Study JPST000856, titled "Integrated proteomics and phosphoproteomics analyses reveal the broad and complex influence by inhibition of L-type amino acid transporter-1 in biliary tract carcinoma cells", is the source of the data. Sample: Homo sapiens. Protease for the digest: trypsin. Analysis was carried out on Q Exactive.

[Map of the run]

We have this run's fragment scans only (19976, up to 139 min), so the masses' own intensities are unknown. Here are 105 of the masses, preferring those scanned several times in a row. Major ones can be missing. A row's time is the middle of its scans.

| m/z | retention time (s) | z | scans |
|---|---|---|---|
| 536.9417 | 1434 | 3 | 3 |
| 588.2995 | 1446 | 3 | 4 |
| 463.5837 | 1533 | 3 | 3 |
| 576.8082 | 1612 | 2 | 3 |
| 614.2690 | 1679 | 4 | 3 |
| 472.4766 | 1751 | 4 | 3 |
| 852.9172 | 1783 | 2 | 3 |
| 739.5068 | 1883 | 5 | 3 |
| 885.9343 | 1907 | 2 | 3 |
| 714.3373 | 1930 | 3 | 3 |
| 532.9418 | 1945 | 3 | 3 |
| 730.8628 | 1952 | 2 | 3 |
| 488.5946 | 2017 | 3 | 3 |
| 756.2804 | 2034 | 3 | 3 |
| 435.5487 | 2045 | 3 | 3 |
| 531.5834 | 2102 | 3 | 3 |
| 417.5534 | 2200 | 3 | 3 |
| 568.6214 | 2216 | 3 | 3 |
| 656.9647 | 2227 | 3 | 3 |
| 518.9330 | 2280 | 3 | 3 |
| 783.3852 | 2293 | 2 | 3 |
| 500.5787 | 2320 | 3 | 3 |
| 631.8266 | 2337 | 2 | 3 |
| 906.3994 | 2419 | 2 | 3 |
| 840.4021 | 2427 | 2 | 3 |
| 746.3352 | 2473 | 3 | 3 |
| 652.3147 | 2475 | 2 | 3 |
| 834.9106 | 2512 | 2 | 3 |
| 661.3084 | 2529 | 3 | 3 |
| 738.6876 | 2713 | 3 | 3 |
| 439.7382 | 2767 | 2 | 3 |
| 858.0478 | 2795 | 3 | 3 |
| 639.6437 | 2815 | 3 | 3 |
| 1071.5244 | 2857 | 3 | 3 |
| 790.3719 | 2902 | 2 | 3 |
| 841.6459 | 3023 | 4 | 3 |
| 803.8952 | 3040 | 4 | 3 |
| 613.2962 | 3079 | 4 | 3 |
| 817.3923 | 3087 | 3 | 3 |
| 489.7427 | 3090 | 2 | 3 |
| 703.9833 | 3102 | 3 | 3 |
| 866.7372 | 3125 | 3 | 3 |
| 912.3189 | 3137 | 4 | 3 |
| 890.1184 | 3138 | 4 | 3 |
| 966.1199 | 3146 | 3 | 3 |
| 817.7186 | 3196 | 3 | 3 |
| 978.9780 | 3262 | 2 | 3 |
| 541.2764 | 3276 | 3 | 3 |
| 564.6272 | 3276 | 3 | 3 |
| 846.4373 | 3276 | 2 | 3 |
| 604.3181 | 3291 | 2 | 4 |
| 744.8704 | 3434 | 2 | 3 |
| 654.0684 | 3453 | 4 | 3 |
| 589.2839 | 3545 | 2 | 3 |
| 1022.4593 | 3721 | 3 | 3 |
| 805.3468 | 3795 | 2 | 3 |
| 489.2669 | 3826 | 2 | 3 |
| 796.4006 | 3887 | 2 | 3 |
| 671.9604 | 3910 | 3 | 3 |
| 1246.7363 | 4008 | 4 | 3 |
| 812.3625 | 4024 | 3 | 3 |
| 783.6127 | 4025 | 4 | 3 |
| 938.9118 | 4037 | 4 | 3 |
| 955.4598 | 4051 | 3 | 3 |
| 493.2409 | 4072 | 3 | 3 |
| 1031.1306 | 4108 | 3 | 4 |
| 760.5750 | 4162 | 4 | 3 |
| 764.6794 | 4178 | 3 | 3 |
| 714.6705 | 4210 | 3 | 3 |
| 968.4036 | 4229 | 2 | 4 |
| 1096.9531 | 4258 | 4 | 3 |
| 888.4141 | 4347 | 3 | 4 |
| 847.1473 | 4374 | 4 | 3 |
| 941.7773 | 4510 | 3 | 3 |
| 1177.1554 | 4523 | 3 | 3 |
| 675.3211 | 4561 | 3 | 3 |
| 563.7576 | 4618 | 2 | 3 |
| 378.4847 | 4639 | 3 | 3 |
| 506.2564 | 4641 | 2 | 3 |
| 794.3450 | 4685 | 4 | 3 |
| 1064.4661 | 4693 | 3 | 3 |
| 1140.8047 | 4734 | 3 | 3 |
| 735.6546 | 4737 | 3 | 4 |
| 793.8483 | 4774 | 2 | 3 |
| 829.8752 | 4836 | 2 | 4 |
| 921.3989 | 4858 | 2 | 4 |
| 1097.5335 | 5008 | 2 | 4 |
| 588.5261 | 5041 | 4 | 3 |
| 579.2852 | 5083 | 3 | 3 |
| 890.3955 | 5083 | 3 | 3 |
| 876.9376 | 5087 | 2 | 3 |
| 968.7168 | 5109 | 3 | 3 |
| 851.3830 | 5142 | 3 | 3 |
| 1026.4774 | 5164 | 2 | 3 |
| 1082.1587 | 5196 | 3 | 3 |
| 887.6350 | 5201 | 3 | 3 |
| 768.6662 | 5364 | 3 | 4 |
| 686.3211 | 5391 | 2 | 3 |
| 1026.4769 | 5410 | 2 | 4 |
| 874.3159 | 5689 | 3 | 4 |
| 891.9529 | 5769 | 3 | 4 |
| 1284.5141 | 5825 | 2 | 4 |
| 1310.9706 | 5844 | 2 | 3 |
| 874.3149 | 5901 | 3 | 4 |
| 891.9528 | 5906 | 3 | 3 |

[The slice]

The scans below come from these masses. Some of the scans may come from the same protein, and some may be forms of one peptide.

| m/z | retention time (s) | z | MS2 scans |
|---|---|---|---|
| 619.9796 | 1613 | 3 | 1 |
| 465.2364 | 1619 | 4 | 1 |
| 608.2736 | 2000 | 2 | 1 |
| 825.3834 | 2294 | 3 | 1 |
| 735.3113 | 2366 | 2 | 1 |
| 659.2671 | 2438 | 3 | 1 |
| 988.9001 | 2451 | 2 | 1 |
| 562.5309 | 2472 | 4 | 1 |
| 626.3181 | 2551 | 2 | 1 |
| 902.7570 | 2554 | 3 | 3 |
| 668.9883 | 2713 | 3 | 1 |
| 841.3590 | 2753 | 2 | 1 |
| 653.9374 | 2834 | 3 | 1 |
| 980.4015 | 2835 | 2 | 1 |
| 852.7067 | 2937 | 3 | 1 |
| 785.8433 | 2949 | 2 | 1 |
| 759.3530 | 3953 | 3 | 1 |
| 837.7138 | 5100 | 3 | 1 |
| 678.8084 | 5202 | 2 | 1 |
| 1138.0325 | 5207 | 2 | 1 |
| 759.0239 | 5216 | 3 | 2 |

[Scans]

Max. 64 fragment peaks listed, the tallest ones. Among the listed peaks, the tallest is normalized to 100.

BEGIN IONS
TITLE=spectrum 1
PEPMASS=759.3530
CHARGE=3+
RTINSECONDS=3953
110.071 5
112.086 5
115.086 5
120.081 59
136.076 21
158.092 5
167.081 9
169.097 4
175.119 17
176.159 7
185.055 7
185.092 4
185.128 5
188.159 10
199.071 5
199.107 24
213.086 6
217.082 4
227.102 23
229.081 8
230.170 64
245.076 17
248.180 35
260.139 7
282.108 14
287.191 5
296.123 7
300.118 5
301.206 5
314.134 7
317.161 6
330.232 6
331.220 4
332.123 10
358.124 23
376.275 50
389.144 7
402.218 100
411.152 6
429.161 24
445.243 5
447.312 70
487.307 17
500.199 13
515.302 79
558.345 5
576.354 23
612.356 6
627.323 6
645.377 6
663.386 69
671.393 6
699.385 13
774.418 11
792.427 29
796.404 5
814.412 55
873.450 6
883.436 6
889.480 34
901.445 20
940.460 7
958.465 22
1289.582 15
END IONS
Candidate: [TMT6plex]-GDLPSDSGFS[Phospho]DPESEAK[TMT6plex]
How sure: 0.99
Source protein: Histone-lysine N-methyltransferase, H3 lysine-79 specific (DOT1L, Q8TEK3)
Peak annotations: 120.081 is imm F | 167.081 is int PS-H2O | 185.092 is int PS | 199.071 is int ES-H2O | 199.107 is int PE-CO | 213.086 is int DP | 217.082 is int ES | 227.102 is int PE | 230.170 is tag ion | 282.108 is int PSD-H2O | 287.191 is b1+ | 296.123 is int PES-H2O | 300.118 is int PSD | 314.134 is int PES | 376.275 is y1+ | 402.218 is b2+ | 429.161 is int DPES | 445.243 is y6++ | 447.312 is y2+ | 487.307 is a3+ | 515.302 is b3+ | 558.345 is y3-H2O+ | 576.354 is y3+ | 612.356 is b4+ | 645.377 is y4-H2O+ | 663.386 is y4+ | 671.393 is a5+ | 699.385 is b5+ | 774.418 is y5-H2O+ | 792.427 is y5+ | 796.404 is b6-H2O+ | 814.412 is b6+ | 873.450 is a7+ | 883.436 is b7-H2O+ | 889.480 is y6+ | 901.445 is b7+ | 940.460 is b8-H2O+ | 958.465 is b8+ | 1289.582 is b11-H3PO4+

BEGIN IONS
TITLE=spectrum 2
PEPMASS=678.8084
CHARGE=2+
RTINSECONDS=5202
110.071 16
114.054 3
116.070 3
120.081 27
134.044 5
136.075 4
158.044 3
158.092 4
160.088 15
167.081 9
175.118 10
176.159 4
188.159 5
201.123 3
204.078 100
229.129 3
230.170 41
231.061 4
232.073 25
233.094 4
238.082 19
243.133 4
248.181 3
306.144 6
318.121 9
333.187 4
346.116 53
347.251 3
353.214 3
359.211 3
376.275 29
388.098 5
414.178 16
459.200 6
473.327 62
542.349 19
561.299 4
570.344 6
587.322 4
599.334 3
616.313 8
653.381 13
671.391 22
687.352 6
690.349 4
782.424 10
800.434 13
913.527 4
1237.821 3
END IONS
Candidate: not identified

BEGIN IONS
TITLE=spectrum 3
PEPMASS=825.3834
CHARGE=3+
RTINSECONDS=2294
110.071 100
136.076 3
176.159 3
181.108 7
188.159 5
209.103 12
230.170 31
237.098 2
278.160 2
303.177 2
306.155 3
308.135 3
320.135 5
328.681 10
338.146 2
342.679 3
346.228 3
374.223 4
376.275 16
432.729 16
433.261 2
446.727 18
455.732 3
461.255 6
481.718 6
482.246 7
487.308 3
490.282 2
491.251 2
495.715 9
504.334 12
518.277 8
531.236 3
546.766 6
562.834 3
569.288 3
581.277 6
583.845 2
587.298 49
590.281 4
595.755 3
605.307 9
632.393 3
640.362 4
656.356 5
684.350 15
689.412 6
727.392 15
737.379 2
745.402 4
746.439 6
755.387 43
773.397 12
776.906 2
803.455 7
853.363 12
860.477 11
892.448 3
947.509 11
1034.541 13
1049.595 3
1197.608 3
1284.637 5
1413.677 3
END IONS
Candidate: [TMT6plex]-GSSGS[Phospho]PAHAESYSSGGGGQQK[TMT6plex]
How sure: 0.99
Source protein: Fos-related antigen 2 (FOSL2, P15408)
Peak annotations: 110.071 is imm H | 136.076 is imm Y | 181.108 is int AH-CO | 209.103 is int AH | 230.170 is tag ion | 306.155 is int PAH | 320.135 is int HAE-H2O | 338.146 is int HAE | 346.228 is a2+ | 374.223 is b2+ | 376.275 is y1+ | 433.261 is a3+ | 446.727 is b8-H3PO4++ | 461.255 is b3+ | 482.246 is b9-H3PO4++ | 487.308 is y2-NH3+ | 490.282 is a4+ | 495.715 is b8++ | 504.334 is y2+ | 518.277 is b4+ | 531.236 is b9++ | 546.766 is b10-H3PO4++ | 587.298 is b5-H3PO4+ | 590.281 is b11-H3PO4++ | 595.755 is b10++ | 632.393 is y3+ | 684.350 is b6-H3PO4+ | 689.412 is y4+ | 746.439 is y5+ | 755.387 is b7-H3PO4+ | 803.455 is y6+ | 853.363 is b7+ | 860.477 is y7+ | 892.448 is b8-H3PO4+ | 947.509 is y8+ | 1034.541 is y9+ | 1197.608 is y10+ | 1284.637 is y11+ | 1413.677 is y12+

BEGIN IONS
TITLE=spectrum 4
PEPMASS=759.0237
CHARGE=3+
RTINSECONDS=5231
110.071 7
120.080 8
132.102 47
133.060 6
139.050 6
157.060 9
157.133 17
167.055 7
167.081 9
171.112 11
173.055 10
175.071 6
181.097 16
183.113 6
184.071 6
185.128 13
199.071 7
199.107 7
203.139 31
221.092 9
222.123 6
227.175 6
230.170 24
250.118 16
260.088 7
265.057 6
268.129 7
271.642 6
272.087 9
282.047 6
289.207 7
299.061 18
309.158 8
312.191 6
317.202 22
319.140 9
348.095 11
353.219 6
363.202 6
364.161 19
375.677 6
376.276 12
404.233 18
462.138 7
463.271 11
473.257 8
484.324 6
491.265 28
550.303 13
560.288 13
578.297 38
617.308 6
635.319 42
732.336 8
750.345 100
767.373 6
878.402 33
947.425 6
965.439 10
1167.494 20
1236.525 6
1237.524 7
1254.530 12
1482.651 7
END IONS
Candidate: [TMT6plex]-SSSSGDQSSDSLNS[Phospho]PTLLAL
How sure: 0.85
Other contenders: [TMT6plex]-SSSSGDQSSDSLNSPT[Phospho]LLAL (confidence 0.15)
The site of the modification is ambiguous.
Source protein: Fos-related antigen 2 (FOSL2, P15408)
Peak annotations for the leading candidate: 132.102 is y1+ | 157.060 is int SS-H2O | 171.112 is int PT-CO | 173.055 is int GD | 175.071 is int SS | 181.097 is int PT-H2O | 185.128 is y2-H2O+ | 199.107 is int PT | 203.139 is y2+ | 227.175 is int LL | 230.170 is tag ion | 260.088 is int SGD | 265.057 is int S[Phospho]P | 282.047 is int NS[Phospho] | 289.207 is a1+ | 312.191 is int PTL | 317.202 is b1+ | 404.233 is b2+ | 463.271 is a3+ | 473.257 is b3-H2O+ | 491.265 is b3+ | 550.303 is a4+ | 560.288 is b4-H2O+ | 578.297 is b4+ | 617.308 is b5-H2O+ | 635.319 is b5+ | 732.336 is b6-H2O+ | 750.345 is b6+ | 878.402 is b7+ | 947.425 is b8-H2O+ | 965.439 is b8+ | 1167.494 is b10+ | 1236.525 is b11-H2O+ | 1237.524 is b11-H2O+ isotope | 1254.530 is b11+

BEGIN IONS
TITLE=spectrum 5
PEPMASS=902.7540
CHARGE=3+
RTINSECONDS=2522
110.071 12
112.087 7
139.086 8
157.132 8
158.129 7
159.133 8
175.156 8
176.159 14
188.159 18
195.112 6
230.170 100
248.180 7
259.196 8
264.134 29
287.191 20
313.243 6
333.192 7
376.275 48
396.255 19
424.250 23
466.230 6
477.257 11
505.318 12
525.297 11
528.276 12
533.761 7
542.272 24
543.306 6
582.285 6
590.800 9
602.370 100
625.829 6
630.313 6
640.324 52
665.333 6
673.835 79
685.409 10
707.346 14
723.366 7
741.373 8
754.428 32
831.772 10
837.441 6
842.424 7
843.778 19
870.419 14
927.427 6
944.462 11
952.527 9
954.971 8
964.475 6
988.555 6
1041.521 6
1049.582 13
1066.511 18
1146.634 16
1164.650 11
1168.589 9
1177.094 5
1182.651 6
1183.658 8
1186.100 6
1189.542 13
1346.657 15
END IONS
Candidate: [TMT6plex]-GHTDTEGRPPS[Phospho]PPPTST[Phospho]PEK[TMT6plex]
How sure: 0.70
Other contenders: [TMT6plex]-GHTDTEGRPPS[Phospho]PPPT[Phospho]STPEK[TMT6plex] (confidence 0.15); [TMT6plex]-GHTDTEGRPPS[Phospho]PPPTS[Phospho]TPEK[TMT6plex] (confidence 0.10)
The site of the modification is ambiguous.
Source protein: Heat shock factor protein 1 (HSF1, Q00613)
Peak annotations for the leading candidate: 110.071 is imm H | 112.087 is imm R-NH3 | 195.112 is int PP | 230.170 is tag ion | 259.196 is a1+ | 287.191 is b1+ | 376.275 is y1+ | 396.255 is a2+ | 424.250 is b2+ | 505.318 is y2+ | 525.297 is b3+ | 533.761 is b8-NH3++ | 542.272 is b8++ | 582.285 is b9-NH3++ | 590.800 is b9++ | 602.370 is y3+ | 640.324 is b4+ | 673.835 is b11-H3PO4++ | 685.409 is y4-H3PO4+ | 723.366 is b5-H2O+ | 741.373 is b5+ | 842.424 is a6+ | 870.419 is b6+ | 927.427 is b7+ | 1066.511 is b8-NH3+ | 1164.650 is y9-H3PO4+ | 1346.657 is b11-H3PO4+

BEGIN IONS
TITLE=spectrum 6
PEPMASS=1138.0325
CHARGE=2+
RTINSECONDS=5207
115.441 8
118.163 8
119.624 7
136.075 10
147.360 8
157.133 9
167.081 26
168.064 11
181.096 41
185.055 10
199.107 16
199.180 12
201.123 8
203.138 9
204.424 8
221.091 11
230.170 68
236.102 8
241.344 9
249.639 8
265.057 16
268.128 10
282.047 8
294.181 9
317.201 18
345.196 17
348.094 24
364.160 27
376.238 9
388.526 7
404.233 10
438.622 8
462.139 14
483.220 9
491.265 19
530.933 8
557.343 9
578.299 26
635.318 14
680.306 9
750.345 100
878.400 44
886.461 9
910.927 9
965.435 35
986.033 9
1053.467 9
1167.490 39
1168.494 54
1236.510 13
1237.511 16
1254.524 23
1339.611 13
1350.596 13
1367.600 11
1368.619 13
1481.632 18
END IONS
The same neutral mass as scan 4, in a different charge state and at about the same time. Recurring here: scan 4's b4+, b5+, b6+, b7+, b8+, b10+, b11+ and y2+.
Candidate: [TMT6plex]-SSSSGDQSSDSLNS[Phospho]PTLLAL
How sure: 0.95
Other contenders: [TMT6plex]-SSSSGDQSSDSLNSPT[Phospho]LLAL (confidence 0.05)
The site of the modification is ambiguous.
Source protein: Fos-related antigen 2 (FOSL2, P15408)
Peak annotations for the leading candidate: 181.096 is int PT-H2O | 199.107 is int PT | 201.123 is int SL | 203.138 is y2+ | 230.170 is tag ion | 265.057 is int S[Phospho]P | 282.047 is int NS[Phospho] | 317.201 is b1+ | 376.238 is a2+ | 404.233 is b2+ | 491.265 is b3+ | 578.299 is b4+ | 635.318 is b5+ | 750.345 is b6+ | 878.400 is b7+ | 965.435 is b8+ | 1167.490 is b10+ | 1168.494 is b10+ isotope | 1236.510 is b11-H2O+ | 1237.511 is b11-H2O+ isotope | 1254.524 is b11+ | 1339.611 is a12+ | 1367.600 is b12+

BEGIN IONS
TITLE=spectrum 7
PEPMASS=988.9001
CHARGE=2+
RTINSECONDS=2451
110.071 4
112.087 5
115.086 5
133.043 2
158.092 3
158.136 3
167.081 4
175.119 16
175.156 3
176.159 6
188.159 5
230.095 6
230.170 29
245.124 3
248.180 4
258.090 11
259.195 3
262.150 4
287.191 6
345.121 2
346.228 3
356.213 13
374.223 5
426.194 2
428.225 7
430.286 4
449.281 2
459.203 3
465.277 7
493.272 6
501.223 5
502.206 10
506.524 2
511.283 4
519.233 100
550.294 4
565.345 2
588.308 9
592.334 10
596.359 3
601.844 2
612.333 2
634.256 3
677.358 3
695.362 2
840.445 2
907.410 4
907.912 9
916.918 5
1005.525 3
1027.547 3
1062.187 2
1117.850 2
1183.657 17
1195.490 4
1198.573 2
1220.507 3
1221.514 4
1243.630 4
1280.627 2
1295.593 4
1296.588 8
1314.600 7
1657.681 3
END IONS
Candidate: [TMT6plex]-GSHTM[Oxidation]LC[Carbamidomethyl]T[Phospho]EDPC[Carbamidomethyl]SR as its M+1 isotope
How sure: 0.85
Other contenders: [TMT6plex]-GSHT[Phospho]M[Oxidation]LC[Carbamidomethyl]TEDPC[Carbamidomethyl]SR as its M+1 isotope (confidence 0.10)
The site of the modification is ambiguous.
Source protein: Desmoglein-3 (DSG3, P32926)
Peak annotations for the leading candidate: 110.071 is imm H | 112.087 is imm R-NH3 | 133.043 is imm C(cam) | 158.092 is y1-NH3+ | 175.119 is y1+ | 230.095 is int PC[Carbamidomethyl]-CO | 230.170 is tag ion | 245.124 is y2-NH3+ | 258.090 is int PC[Carbamidomethyl] | 259.195 is a1+ | 262.150 is y2+ | 287.191 is b1+ | 345.121 is int PC[Carbamidomethyl]S | 346.228 is a2+ | 356.213 is b2-H2O+ | 374.223 is b2+ | 493.272 is b3-H2O+ | 501.223 is y4-H2O+ | 502.206 is y4-NH3+ | 511.283 is b3+ | 519.233 is y4+ | 612.333 is b4+ | 634.256 is y5+ | 695.362 is b5-CH4SO+ | 1195.490 is b8-H2O+

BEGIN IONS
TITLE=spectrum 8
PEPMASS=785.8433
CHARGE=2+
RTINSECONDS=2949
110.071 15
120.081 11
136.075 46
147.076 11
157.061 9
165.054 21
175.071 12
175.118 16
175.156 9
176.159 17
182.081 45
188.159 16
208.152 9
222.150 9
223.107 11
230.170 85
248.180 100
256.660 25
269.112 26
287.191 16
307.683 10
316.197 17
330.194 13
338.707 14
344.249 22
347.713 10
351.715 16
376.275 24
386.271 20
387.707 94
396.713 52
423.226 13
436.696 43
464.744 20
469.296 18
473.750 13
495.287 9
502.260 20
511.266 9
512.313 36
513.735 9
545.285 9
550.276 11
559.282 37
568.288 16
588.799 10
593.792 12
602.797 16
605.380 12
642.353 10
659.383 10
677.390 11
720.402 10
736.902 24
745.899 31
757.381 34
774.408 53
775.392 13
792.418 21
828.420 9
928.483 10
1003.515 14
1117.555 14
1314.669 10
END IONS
Candidate: [TMT6plex]-RGS[Phospho]FDATGNSSY
How sure: 0.98
Source protein: Desmoplakin (DSP, P15924)
Peak annotations: 120.081 is imm F | 136.075 is imm Y | 182.081 is y1+ | 230.170 is tag ion | 269.112 is y2+ | 386.271 is b1+ | 423.226 is b6-H3PO4++ | 473.750 is b7-H3PO4++ | 502.260 is b8-H3PO4++ | 512.313 is b3-H3PO4+ | 513.735 is b7-H2O++ | 559.282 is b9-H3PO4++ | 602.797 is b10-H3PO4++ | 659.383 is b4-H3PO4+ | 774.408 is b5-H3PO4+ | 1003.515 is b8-H3PO4+ | 1117.555 is b9-H3PO4+

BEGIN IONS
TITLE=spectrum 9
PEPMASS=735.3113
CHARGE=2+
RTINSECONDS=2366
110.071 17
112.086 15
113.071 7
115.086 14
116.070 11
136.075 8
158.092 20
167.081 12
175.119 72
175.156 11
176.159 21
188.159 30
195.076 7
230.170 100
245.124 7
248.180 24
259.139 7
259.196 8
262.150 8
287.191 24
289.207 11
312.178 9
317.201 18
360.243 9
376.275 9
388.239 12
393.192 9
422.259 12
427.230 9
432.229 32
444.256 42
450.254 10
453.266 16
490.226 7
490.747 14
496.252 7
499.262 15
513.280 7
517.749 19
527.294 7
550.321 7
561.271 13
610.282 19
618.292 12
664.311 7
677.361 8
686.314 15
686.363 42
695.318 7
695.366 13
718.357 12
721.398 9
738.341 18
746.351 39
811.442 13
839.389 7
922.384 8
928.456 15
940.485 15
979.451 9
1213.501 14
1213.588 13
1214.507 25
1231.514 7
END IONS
Candidate: [TMT6plex]-GYC[Carbamidomethyl]QTGT[Phospho]MSR
How sure: 0.95
Source protein: Desmoplakin (DSP, P15924)
Peak annotations: 112.086 is imm R-NH3 | 136.075 is imm Y | 158.092 is y1-NH3+ | 175.119 is y1+ | 230.170 is tag ion | 245.124 is y2-NH3+ | 259.196 is a1+ | 262.150 is y2+ | 287.191 is b1+ | 393.192 is y3+ | 422.259 is a2+ | 450.254 is b2+ | 610.282 is b3+ | 686.314 is precursor-H3PO4++ | 738.341 is b4+ | 839.389 is b5+ | 922.384 is y8-H3PO4+ | 979.451 is b7-H3PO4+

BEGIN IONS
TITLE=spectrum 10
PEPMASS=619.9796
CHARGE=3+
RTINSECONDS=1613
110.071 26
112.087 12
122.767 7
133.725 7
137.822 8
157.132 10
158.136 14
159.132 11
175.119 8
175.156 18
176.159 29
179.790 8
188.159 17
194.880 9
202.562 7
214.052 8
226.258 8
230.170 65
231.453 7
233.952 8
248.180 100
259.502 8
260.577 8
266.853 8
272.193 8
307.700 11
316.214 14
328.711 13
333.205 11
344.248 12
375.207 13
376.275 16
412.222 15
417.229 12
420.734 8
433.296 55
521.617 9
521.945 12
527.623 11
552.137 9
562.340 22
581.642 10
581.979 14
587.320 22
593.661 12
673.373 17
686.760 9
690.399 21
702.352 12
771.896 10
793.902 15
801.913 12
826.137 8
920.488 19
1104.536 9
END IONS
Candidate: [TMT6plex]-RNRS[Phospho]DTEQEGK[TMT6plex]
How sure: 0.95
Source protein: THO complex subunit 5 (THOC5, Q13769)
Peak annotations: 112.087 is imm R-NH3 | 230.170 is tag ion | 328.711 is b3++ | 376.275 is y1+ | 420.734 is b5-H3PO4++ | 433.296 is y2+ | 562.340 is y3+ | 587.320 is precursor-H3PO4+++ | 673.373 is y4-NH3+ | 690.399 is y4+ | 920.488 is y6+ | 1104.536 is y8-H3PO4+

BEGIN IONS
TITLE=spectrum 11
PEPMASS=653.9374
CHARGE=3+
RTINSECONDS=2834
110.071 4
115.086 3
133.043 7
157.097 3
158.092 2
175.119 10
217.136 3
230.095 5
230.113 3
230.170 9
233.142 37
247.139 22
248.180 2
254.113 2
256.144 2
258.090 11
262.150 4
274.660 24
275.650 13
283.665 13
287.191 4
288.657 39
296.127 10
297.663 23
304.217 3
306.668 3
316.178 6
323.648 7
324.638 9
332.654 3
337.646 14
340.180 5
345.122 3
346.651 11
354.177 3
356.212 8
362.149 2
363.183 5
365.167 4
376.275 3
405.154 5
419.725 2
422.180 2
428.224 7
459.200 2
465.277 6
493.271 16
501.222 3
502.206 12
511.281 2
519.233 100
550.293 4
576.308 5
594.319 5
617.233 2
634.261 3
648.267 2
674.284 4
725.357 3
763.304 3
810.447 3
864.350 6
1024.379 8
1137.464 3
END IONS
Candidate: [TMT6plex]-GS[Phospho]HTMLC[Carbamidomethyl]TEDPC[Carbamidomethyl]SR
How sure: 0.95
Source protein: Desmoglein-3 (DSG3, P32926)
Peak annotations: 110.071 is imm H | 133.043 is imm C(cam) | 158.092 is y1-NH3+ | 175.119 is y1+ | 230.095 is int PC[Carbamidomethyl]-CO | 230.170 is tag ion | 247.139 is b3-H3PO4++ | 258.090 is int PC[Carbamidomethyl] | 262.150 is y2+ | 287.191 is b1+ | 296.127 is b3++ | 297.663 is b4-H3PO4++ | 337.646 is b4-H2O++ | 345.122 is int PC[Carbamidomethyl]S | 346.651 is b4++ | 356.212 is b2-H3PO4+ | 363.183 is b5-H3PO4++ | 405.154 is y3-NH3+ | 419.725 is b6-H3PO4++ | 422.180 is y3+ | 493.271 is b3-H3PO4+ | 501.222 is y4-H2O+ | 502.206 is y4-NH3+ | 519.233 is y4+ | 594.319 is b4-H3PO4+ | 617.233 is y5-NH3+ | 634.261 is y5+ | 674.284 is b4-H2O+ | 725.357 is b5-H3PO4+ | 763.304 is y6+ | 864.350 is y7+ | 1024.379 is y8+ | 1137.464 is y9+

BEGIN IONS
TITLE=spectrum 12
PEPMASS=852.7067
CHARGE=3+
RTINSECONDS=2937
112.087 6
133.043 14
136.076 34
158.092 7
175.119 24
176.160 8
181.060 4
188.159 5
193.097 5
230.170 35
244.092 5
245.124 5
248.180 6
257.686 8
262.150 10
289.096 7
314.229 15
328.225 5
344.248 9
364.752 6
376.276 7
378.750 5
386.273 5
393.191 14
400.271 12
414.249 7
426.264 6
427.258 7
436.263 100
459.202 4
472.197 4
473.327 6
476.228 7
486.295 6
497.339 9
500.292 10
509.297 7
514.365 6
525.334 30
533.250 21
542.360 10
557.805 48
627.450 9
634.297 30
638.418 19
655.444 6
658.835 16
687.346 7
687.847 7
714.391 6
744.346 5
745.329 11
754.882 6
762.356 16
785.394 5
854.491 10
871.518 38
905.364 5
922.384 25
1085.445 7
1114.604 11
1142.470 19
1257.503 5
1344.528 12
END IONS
Candidate: [TMT6plex]-RGVITDQNSDGYC[Carbamidomethyl]QTGT[Phospho]MSR as its M+1 isotope
How sure: 0.98
Source protein: Desmoplakin (DSP, P15924)
Peak annotations: 112.087 is imm R-NH3 | 133.043 is imm C(cam) | 136.076 is imm Y | 158.092 is y1-NH3+ | 175.119 is y1+ | 230.170 is tag ion | 244.092 is int DQ | 245.124 is y2-NH3+ | 262.150 is y2+ | 289.096 is int C[Carbamidomethyl]Q | 328.225 is b4++ | 378.750 is b5++ | 386.273 is b1+ | 393.191 is y3+ | 426.264 is b2-NH3+ | 427.258 is b6-H2O++ | 436.263 is b6++ | 476.228 is y4-H3PO4+ | 500.292 is b7++ | 514.365 is a3+ | 525.334 is b3-NH3+ | 533.250 is y5-H3PO4+ | 542.360 is b3+ | 627.450 is a4+ | 634.297 is y6-H3PO4+ | 638.418 is b4-NH3+ | 655.444 is b4+ | 762.356 is y7-H3PO4+ | 854.491 is b6-NH3+ | 871.518 is b6+ | 922.384 is y8-H3PO4+ | 1142.470 is y10-H3PO4+ | 1257.503 is y11-H3PO4+ | 1344.528 is y12-H3PO4+

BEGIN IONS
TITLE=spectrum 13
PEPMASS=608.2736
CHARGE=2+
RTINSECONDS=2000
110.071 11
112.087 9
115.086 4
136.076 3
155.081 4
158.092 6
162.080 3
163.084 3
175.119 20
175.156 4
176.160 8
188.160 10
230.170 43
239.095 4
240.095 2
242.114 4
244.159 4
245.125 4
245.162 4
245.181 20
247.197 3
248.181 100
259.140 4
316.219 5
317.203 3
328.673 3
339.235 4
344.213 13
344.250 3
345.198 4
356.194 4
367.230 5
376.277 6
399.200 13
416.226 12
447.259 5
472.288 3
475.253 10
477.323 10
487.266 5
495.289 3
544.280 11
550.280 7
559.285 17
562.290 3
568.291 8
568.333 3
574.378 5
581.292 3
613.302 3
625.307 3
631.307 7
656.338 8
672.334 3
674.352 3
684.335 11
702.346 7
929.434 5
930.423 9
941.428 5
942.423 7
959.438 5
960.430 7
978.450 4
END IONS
Candidate: [TMT6plex]-NMSS[Phospho]APGSR
How sure: 0.70
Other contenders: [TMT6plex]-NMS[Phospho]SAPGSR (confidence 0.25)
The site of the modification is ambiguous.
Source protein: Desmoplakin (DSP, P15924)
Peak annotations for the leading candidate: 112.087 is imm R-NH3 | 158.092 is y1-NH3+ | 175.119 is y1+ | 230.170 is tag ion | 242.114 is int PGS | 245.125 is y2-NH3+ | 316.219 is a1+ | 344.213 is b1+ | 399.200 is y4-NH3+ | 416.226 is y4+ | 447.259 is a2+ | 475.253 is b2+ | 487.266 is y5+ | 544.280 is b3-H2O+ | 559.285 is precursor-H3PO4++ | 562.290 is b3+ | 631.307 is b4-H3PO4+ | 702.346 is b5-H3PO4+

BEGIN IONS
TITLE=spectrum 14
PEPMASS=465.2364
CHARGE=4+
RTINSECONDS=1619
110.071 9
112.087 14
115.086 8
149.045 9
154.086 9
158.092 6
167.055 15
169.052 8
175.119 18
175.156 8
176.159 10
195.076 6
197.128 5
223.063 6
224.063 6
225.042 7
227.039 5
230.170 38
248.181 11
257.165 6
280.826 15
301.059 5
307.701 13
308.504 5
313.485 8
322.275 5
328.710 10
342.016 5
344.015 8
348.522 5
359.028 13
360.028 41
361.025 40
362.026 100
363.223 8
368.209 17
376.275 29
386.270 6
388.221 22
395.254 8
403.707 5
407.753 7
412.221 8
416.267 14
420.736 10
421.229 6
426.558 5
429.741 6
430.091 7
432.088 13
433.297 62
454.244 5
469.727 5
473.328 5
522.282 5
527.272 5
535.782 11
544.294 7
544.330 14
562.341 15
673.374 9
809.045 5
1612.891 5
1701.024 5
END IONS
The same neutral mass as scan 10, at another charge and at about the same time. Shared peaks include that scan's b3++, y1+, y2+ and y3+.
Candidate: [TMT6plex]-RNRS[Phospho]DTEQEGK[TMT6plex]
How sure: 0.95
Source protein: THO complex subunit 5 (THOC5, Q13769)
Peak annotations: 112.087 is imm R-NH3 | 230.170 is tag ion | 313.485 is b5+++ | 328.710 is b3++ | 363.223 is b4-H3PO4++ | 376.275 is y1+ | 386.270 is b1+ | 416.267 is y2-NH3+ | 420.736 is b5-H3PO4++ | 433.297 is y2+ | 469.727 is b5++ | 535.782 is b7-H3PO4++ | 544.330 is y3-H2O+ | 562.341 is y3+ | 673.374 is y4-NH3+

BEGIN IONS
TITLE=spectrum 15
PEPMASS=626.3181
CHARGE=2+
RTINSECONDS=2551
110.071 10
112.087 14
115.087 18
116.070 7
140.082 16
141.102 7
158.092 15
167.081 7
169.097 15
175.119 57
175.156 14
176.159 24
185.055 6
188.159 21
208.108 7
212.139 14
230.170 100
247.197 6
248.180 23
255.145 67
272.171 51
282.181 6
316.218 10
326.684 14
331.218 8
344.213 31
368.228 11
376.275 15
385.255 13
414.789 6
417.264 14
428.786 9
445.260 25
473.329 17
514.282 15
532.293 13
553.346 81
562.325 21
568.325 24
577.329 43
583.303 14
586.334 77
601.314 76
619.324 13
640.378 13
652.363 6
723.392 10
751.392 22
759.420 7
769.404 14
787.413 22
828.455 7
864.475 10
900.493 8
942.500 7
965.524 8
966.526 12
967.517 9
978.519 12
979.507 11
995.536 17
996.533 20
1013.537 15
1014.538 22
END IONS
Candidate: [TMT6plex]-NTSS[Phospho]PALPR
How sure: 0.60
Other contenders: [TMT6plex]-NTS[Phospho]SPALPR (confidence 0.35)
The site of the modification is ambiguous.
Source protein: GAS2-like protein 3 (GAS2L3, Q86XJ1)
Peak annotations for the leading candidate: 112.087 is imm R-NH3 | 141.102 is int PA-CO | 158.092 is y1-NH3+ | 169.097 is int PA | 175.119 is y1+ | 230.170 is tag ion | 255.145 is y2-NH3+ | 272.171 is y2+ | 282.181 is int PAL | 316.218 is a1+ | 344.213 is b1+ | 368.228 is y3-NH3+ | 385.255 is y3+ | 417.264 is a2+ | 445.260 is b2+ | 514.282 is b3-H2O+ | 532.293 is b3+ | 553.346 is y5+ | 577.329 is precursor-H3PO4++ | 601.314 is b4-H3PO4+ | 769.404 is b6-H3PO4+

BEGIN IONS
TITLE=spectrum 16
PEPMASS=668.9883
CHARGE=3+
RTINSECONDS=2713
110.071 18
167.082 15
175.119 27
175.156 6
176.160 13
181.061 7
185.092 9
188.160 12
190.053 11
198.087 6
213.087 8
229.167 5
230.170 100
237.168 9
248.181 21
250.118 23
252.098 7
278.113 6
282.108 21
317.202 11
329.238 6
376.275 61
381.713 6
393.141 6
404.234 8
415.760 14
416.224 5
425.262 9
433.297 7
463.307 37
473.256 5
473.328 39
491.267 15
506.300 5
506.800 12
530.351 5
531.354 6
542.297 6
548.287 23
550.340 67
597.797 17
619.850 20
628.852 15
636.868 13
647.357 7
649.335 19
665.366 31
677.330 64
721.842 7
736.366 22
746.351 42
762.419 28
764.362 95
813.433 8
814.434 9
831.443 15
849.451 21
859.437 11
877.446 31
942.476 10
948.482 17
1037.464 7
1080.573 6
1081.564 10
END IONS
Candidate: [TMT6plex]-SSSGESLAQS[Phospho]PDSSK[TMT6plex]
How sure: 0.99
Source protein: Serine-rich coiled-coil domain-containing protein 2 (CCSER2, Q9H7U1)
Peak annotations: 185.092 is int PD-CO | 213.087 is int PD | 230.170 is tag ion | 317.202 is b1+ | 376.275 is y1+ | 381.713 is y5++ | 404.234 is b2+ | 416.224 is y6-H3PO4++ | 463.307 is y2+ | 473.256 is b3-H2O+ | 491.267 is b3+ | 548.287 is b4+ | 550.340 is y3+ | 647.357 is y4-H2O+ | 649.335 is a5+ | 665.366 is y4+ | 677.330 is b5+ | 736.366 is a6+ | 746.351 is b6-H2O+ | 762.419 is y5+ | 764.362 is b6+ | 831.443 is y6-H3PO4+ | 849.451 is a7+ | 859.437 is b7-H2O+ | 877.446 is b7+ | 948.482 is b8+

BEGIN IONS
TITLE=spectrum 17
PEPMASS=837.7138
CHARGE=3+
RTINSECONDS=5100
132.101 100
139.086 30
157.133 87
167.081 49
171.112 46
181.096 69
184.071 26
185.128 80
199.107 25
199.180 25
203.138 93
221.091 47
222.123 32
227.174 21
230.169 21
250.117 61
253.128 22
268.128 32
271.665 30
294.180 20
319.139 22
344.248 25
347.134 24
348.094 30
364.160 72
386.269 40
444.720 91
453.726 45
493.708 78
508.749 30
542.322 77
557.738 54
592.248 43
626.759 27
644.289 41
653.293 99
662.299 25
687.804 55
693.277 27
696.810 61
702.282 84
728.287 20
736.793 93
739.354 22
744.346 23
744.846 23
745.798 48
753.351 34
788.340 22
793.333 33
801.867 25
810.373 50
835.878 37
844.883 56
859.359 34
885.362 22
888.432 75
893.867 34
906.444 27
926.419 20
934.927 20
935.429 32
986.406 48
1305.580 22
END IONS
Compared with scan 4, this peptide measures about 236.07 Da heavier. Shared peaks include scan 4's y1+ and y2+. Shifted by that mass: that scan's b6+ to 986.406 (b7+ here).
Candidate: [TMT6plex]-RSS[Phospho]SSGDQSSDSLNS[Phospho]PTLLAL
How sure: 0.50
Other contenders: [TMT6plex]-RS[Phospho]SSSGDQSSDSLNS[Phospho]PTLLAL (confidence 0.25); [TMT6plex]-RSSSS[Phospho]GDQSSDSLNS[Phospho]PTLLAL (confidence 0.10)
The site of the modification is ambiguous.
Source protein: Fos-related antigen 2 (FOSL2, P15408)
Peak annotations for the leading candidate: 132.101 is y1+ | 171.112 is int PT-CO | 181.096 is int PT-H2O | 185.128 is y2-H2O+ | 199.107 is int PT | 199.180 is int LL-CO | 203.138 is y2+ | 227.174 is int LL | 230.169 is tag ion | 271.665 is b3-H3PO4++ | 386.269 is b1+ | 444.720 is b7-H3PO4++ | 493.708 is b7++ | 508.749 is b8-H3PO4++ | 542.322 is b3-H3PO4+ | 557.738 is b8++ | 592.248 is b9-H2O++ | 653.293 is b11-H3PO4++ | 693.277 is b11-H2O++ | 696.810 is b12-H3PO4++ | 702.282 is b11++ | 736.793 is b12-H2O++ | 745.798 is b12++ | 753.351 is b13-H3PO4++ | 793.333 is b13-H2O++ | 810.373 is b14-H3PO4++ | 859.359 is b14++ | 888.432 is b7-H3PO4+ | 893.867 is b15-H3PO4++ | 986.406 is b7+ | 1305.580 is b11-H3PO4+

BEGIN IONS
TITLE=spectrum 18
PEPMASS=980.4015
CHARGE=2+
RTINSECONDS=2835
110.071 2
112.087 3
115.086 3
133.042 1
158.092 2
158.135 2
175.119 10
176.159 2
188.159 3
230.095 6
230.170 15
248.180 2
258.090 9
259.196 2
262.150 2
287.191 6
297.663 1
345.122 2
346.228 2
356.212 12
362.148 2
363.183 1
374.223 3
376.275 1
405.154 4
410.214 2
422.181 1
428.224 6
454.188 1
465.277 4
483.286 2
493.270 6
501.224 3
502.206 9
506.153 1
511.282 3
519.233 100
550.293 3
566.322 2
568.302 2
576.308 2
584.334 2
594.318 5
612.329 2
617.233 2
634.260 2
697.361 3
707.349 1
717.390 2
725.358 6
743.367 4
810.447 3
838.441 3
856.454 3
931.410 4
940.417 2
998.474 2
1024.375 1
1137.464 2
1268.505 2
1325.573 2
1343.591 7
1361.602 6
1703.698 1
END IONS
Same neutral mass as scan 11, at another charge and at about the same time. Recurring here: that scan's b1+, y1+, y2+, y3+, y4+, y5+, y8+ and y9+.
Candidate: [TMT6plex]-GS[Phospho]HTMLC[Carbamidomethyl]TEDPC[Carbamidomethyl]SR
How sure: 0.50
Other contenders: [TMT6plex]-GSHT[Phospho]MLC[Carbamidomethyl]TEDPC[Carbamidomethyl]SR (confidence 0.50)
The site of the modification is ambiguous.
Source protein: Desmoglein-3 (DSG3, P32926)
Peak annotations for the leading candidate: 110.071 is imm H | 112.087 is imm R-NH3 | 133.042 is imm C(cam) | 158.092 is y1-NH3+ | 175.119 is y1+ | 230.095 is int PC[Carbamidomethyl]-CO | 230.170 is tag ion | 258.090 is int PC[Carbamidomethyl] | 259.196 is a1+ | 262.150 is y2+ | 287.191 is b1+ | 345.122 is int PC[Carbamidomethyl]S | 356.212 is b2-H3PO4+ | 405.154 is y3-NH3+ | 422.181 is y3+ | 454.188 is b2+ | 493.270 is b3-H3PO4+ | 501.224 is y4-H2O+ | 502.206 is y4-NH3+ | 506.153 is int C[Carbamidomethyl]TED | 519.233 is y4+ | 594.318 is b4-H3PO4+ | 617.233 is y5-NH3+ | 634.260 is y5+ | 725.358 is b5-H3PO4+ | 838.441 is b6-H3PO4+ | 931.410 is precursor-H3PO4++ | 998.474 is b7-H3PO4+ | 1024.375 is y8+ | 1137.464 is y9+ | 1268.505 is y10+ | 1343.591 is b10-H3PO4+

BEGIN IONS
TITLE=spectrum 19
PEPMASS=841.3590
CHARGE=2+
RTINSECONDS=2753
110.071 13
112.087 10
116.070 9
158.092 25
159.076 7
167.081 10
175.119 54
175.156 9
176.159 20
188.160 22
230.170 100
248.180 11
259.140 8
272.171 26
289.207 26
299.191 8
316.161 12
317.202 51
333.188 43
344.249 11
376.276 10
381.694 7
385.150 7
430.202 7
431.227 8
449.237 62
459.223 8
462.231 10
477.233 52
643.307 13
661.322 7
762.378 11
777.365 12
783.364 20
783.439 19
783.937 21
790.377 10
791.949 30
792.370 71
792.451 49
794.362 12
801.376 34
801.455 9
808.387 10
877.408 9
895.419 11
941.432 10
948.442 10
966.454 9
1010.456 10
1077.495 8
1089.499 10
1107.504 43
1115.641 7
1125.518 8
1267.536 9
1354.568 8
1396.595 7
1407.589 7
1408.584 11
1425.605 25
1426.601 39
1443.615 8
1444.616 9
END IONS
Candidate: [TMT6plex]-SC[Carbamidomethyl]PSFSAS[Phospho]SEGTR
How sure: 0.45
Other contenders: [TMT6plex]-SC[Carbamidomethyl]PSFSASS[Phospho]EGTR (confidence 0.40); [TMT6plex]-SC[Carbamidomethyl]PS[Phospho]FSASSEGTR (confidence 0.10)
The site of the modification is ambiguous.
Source protein: Deoxycytidine kinase (DCK, P27707)
Peak annotations for the leading candidate: 112.087 is imm R-NH3 | 158.092 is y1-NH3+ | 159.076 is int SA | 175.119 is y1+ | 230.170 is tag ion | 259.140 is y2-NH3+ | 289.207 is a1+ | 316.161 is y3-NH3+ | 317.202 is b1+ | 333.188 is y3+ | 385.150 is y7-H2O++ | 449.237 is a2+ | 459.223 is b2-H2O+ | 462.231 is y4+ | 477.233 is b2+ | 643.307 is b4-H2O+ | 661.322 is b4+ | 790.377 is b5-H2O+ | 792.370 is precursor-H3PO4++ | 808.387 is b5+ | 877.408 is b6-H2O+ | 895.419 is b6+ | 948.442 is b7-H2O+ | 966.454 is b7+ | 1010.456 is y10-H3PO4+ | 1107.504 is y11-H3PO4+ | 1267.536 is y12-H3PO4+

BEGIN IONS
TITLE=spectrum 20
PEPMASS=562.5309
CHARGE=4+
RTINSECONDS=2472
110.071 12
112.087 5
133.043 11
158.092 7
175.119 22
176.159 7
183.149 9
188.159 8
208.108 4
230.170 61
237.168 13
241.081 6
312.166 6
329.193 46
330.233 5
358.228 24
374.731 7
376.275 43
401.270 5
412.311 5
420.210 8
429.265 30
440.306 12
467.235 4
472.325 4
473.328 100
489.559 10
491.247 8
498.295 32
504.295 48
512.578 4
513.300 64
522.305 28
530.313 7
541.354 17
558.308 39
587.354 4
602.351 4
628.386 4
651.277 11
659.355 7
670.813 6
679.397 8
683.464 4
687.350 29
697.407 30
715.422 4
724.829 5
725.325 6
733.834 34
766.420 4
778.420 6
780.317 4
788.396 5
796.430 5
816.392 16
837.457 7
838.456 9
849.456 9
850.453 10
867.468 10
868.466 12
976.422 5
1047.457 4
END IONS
Candidate: [TMT6plex]-QAEEEC[Carbamidomethyl]AHRGS[Phospho]PLPK[TMT6plex]
How sure: 0.99
Source protein: Deoxynucleotidyltransferase terminal-interacting protein 1 (DNTTIP1, Q9H147)
Peak annotations: 110.071 is imm H | 112.087 is imm R-NH3 | 133.043 is imm C(cam) | 230.170 is tag ion | 237.168 is y2++ | 330.233 is a1+ | 358.228 is b1+ | 376.275 is y1+ | 401.270 is a2+ | 429.265 is b2+ | 473.328 is y2+ | 530.313 is a3+ | 558.308 is b3+ | 587.354 is y9-H3PO4++ | 659.355 is a4+ | 670.813 is b9++ | 683.464 is y4+ | 687.350 is b4+ | 733.834 is b11-H3PO4++ | 788.396 is a5+ | 816.392 is b5+ | 976.422 is b6+ | 1047.457 is b7+

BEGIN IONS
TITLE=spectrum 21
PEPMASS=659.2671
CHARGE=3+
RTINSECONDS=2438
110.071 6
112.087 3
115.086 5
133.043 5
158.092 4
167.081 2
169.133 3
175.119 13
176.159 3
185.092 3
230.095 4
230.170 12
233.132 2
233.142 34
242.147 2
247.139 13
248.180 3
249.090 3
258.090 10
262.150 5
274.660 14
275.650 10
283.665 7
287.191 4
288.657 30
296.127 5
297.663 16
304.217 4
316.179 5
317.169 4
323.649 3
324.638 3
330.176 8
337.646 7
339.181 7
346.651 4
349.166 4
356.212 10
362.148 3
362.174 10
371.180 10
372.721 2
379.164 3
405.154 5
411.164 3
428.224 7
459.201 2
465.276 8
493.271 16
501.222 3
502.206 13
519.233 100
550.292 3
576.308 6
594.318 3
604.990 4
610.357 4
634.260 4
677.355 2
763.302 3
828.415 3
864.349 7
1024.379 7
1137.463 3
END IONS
Against scan 11, this peptide measures about 15.99 Da heavier. The peaks in common include scan 11's y1+, y2+, y4+, y5+, y6+, y7+, y8+ and y9+.
Candidate: [TMT6plex]-GS[Phospho]HTM[Oxidation]LC[Carbamidomethyl]TEDPC[Carbamidomethyl]SR
How sure: 0.99
Source protein: Desmoglein-3 (DSG3, P32926)
Peak annotations: 110.071 is imm H | 112.087 is imm R-NH3 | 133.043 is imm C(cam) | 158.092 is y1-NH3+ | 175.119 is y1+ | 230.095 is int PC[Carbamidomethyl]-CO | 230.170 is tag ion | 247.139 is b3-H3PO4++ | 249.090 is int TM[Oxidation] | 258.090 is int PC[Carbamidomethyl] | 262.150 is y2+ | 287.191 is b1+ | 296.127 is b3++ | 297.663 is b4-H3PO4++ | 337.646 is b4-H2O++ | 346.651 is b4++ | 356.212 is b2-H3PO4+ | 362.174 is int TM[Oxidation]L | 371.180 is b5-H3PO4++ | 405.154 is y3-NH3+ | 411.164 is b5-H2O++ | 493.271 is b3-H3PO4+ | 501.222 is y4-H2O+ | 502.206 is y4-NH3+ | 519.233 is y4+ | 594.318 is b4-H3PO4+ | 634.260 is y5+ | 763.302 is y6+ | 864.349 is y7+ | 1024.379 is y8+ | 1137.463 is y9+

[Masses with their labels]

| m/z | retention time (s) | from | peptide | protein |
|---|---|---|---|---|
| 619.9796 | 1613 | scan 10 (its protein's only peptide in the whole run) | [TMT6plex]-RNRS[Phospho]DTEQEGK[TMT6plex] | THOC5 (rests on one peptide) |
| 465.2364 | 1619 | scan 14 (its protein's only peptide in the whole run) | [TMT6plex]-RNRS[Phospho]DTEQEGK[TMT6plex] | THOC5 (rests on one peptide) |
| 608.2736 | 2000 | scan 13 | [TMT6plex]-NMSS[Phospho]APGSR (site uncertain) | DSP |
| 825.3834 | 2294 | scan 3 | [TMT6plex]-GSSGS[Phospho]PAHAESYSSGGGGQQK[TMT6plex] | FOSL2 |
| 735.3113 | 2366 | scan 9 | [TMT6plex]-GYC[Carbamidomethyl]QTGT[Phospho]MSR | DSP |
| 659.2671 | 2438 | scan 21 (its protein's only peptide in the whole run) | [TMT6plex]-GS[Phospho]HTM[Oxidation]LC[Carbamidomethyl]TEDPC[Carbamidomethyl]SR | DSG3 (rests on one peptide) |
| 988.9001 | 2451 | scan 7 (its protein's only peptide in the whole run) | [TMT6plex]-GSHTM[Oxidation]LC[Carbamidomethyl]T[Phospho]EDPC[Carbamidomethyl]SR as its M+1 isotope (site uncertain) | DSG3 (rests on one peptide) |
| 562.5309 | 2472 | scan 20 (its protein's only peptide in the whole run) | [TMT6plex]-QAEEEC[Carbamidomethyl]AHRGS[Phospho]PLPK[TMT6plex] | DNTTIP1 (rests on one peptide) |
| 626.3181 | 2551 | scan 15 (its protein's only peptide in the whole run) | [TMT6plex]-NTSS[Phospho]PALPR (site uncertain) | GAS2L3 (rests on one peptide) |
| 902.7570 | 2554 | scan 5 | [TMT6plex]-GHTDTEGRPPS[Phospho]PPPTST[Phospho]PEK[TMT6plex] (site uncertain) | HSF1 |
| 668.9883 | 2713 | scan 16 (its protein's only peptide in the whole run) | [TMT6plex]-SSSGESLAQS[Phospho]PDSSK[TMT6plex] | CCSER2 (rests on one peptide) |
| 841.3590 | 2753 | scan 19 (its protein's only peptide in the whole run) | [TMT6plex]-SC[Carbamidomethyl]PSFSAS[Phospho]SEGTR (site uncertain) | DCK (rests on one peptide) |
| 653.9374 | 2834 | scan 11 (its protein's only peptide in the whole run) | [TMT6plex]-GS[Phospho]HTMLC[Carbamidomethyl]TEDPC[Carbamidomethyl]SR | DSG3 (rests on one peptide) |
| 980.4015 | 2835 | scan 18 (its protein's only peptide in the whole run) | [TMT6plex]-GS[Phospho]HTMLC[Carbamidomethyl]TEDPC[Carbamidomethyl]SR (site uncertain) | DSG3 (rests on one peptide) |
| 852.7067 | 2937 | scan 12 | [TMT6plex]-RGVITDQNSDGYC[Carbamidomethyl]QTGT[Phospho]MSR as its M+1 isotope | DSP |
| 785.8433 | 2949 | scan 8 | [TMT6plex]-RGS[Phospho]FDATGNSSY | DSP |
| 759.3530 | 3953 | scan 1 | [TMT6plex]-GDLPSDSGFS[Phospho]DPESEAK[TMT6plex] | DOT1L |
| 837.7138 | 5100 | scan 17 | [TMT6plex]-RSS[Phospho]SSGDQSSDSLNS[Phospho]PTLLAL (site uncertain) | FOSL2 |
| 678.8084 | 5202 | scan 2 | no label | - |
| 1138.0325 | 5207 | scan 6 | [TMT6plex]-SSSSGDQSSDSLNS[Phospho]PTLLAL (site uncertain) | FOSL2 |
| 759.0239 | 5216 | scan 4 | [TMT6plex]-SSSSGDQSSDSLNS[Phospho]PTLLAL (site uncertain) | FOSL2 |

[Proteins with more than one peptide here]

- Scans 3, 4, 6 and 17: 3 peptides of Fos-related antigen 2 (FOSL2, P15408). These scans cover residues 15-35 and 306-326 of its 326 residues.
- Scans 8, 9, 12 and 13: 4 peptides of Desmoplakin (DSP, P15924). These scans cover residues 45-64, 2818-2826 and 2847-2858 of its 2871 residues.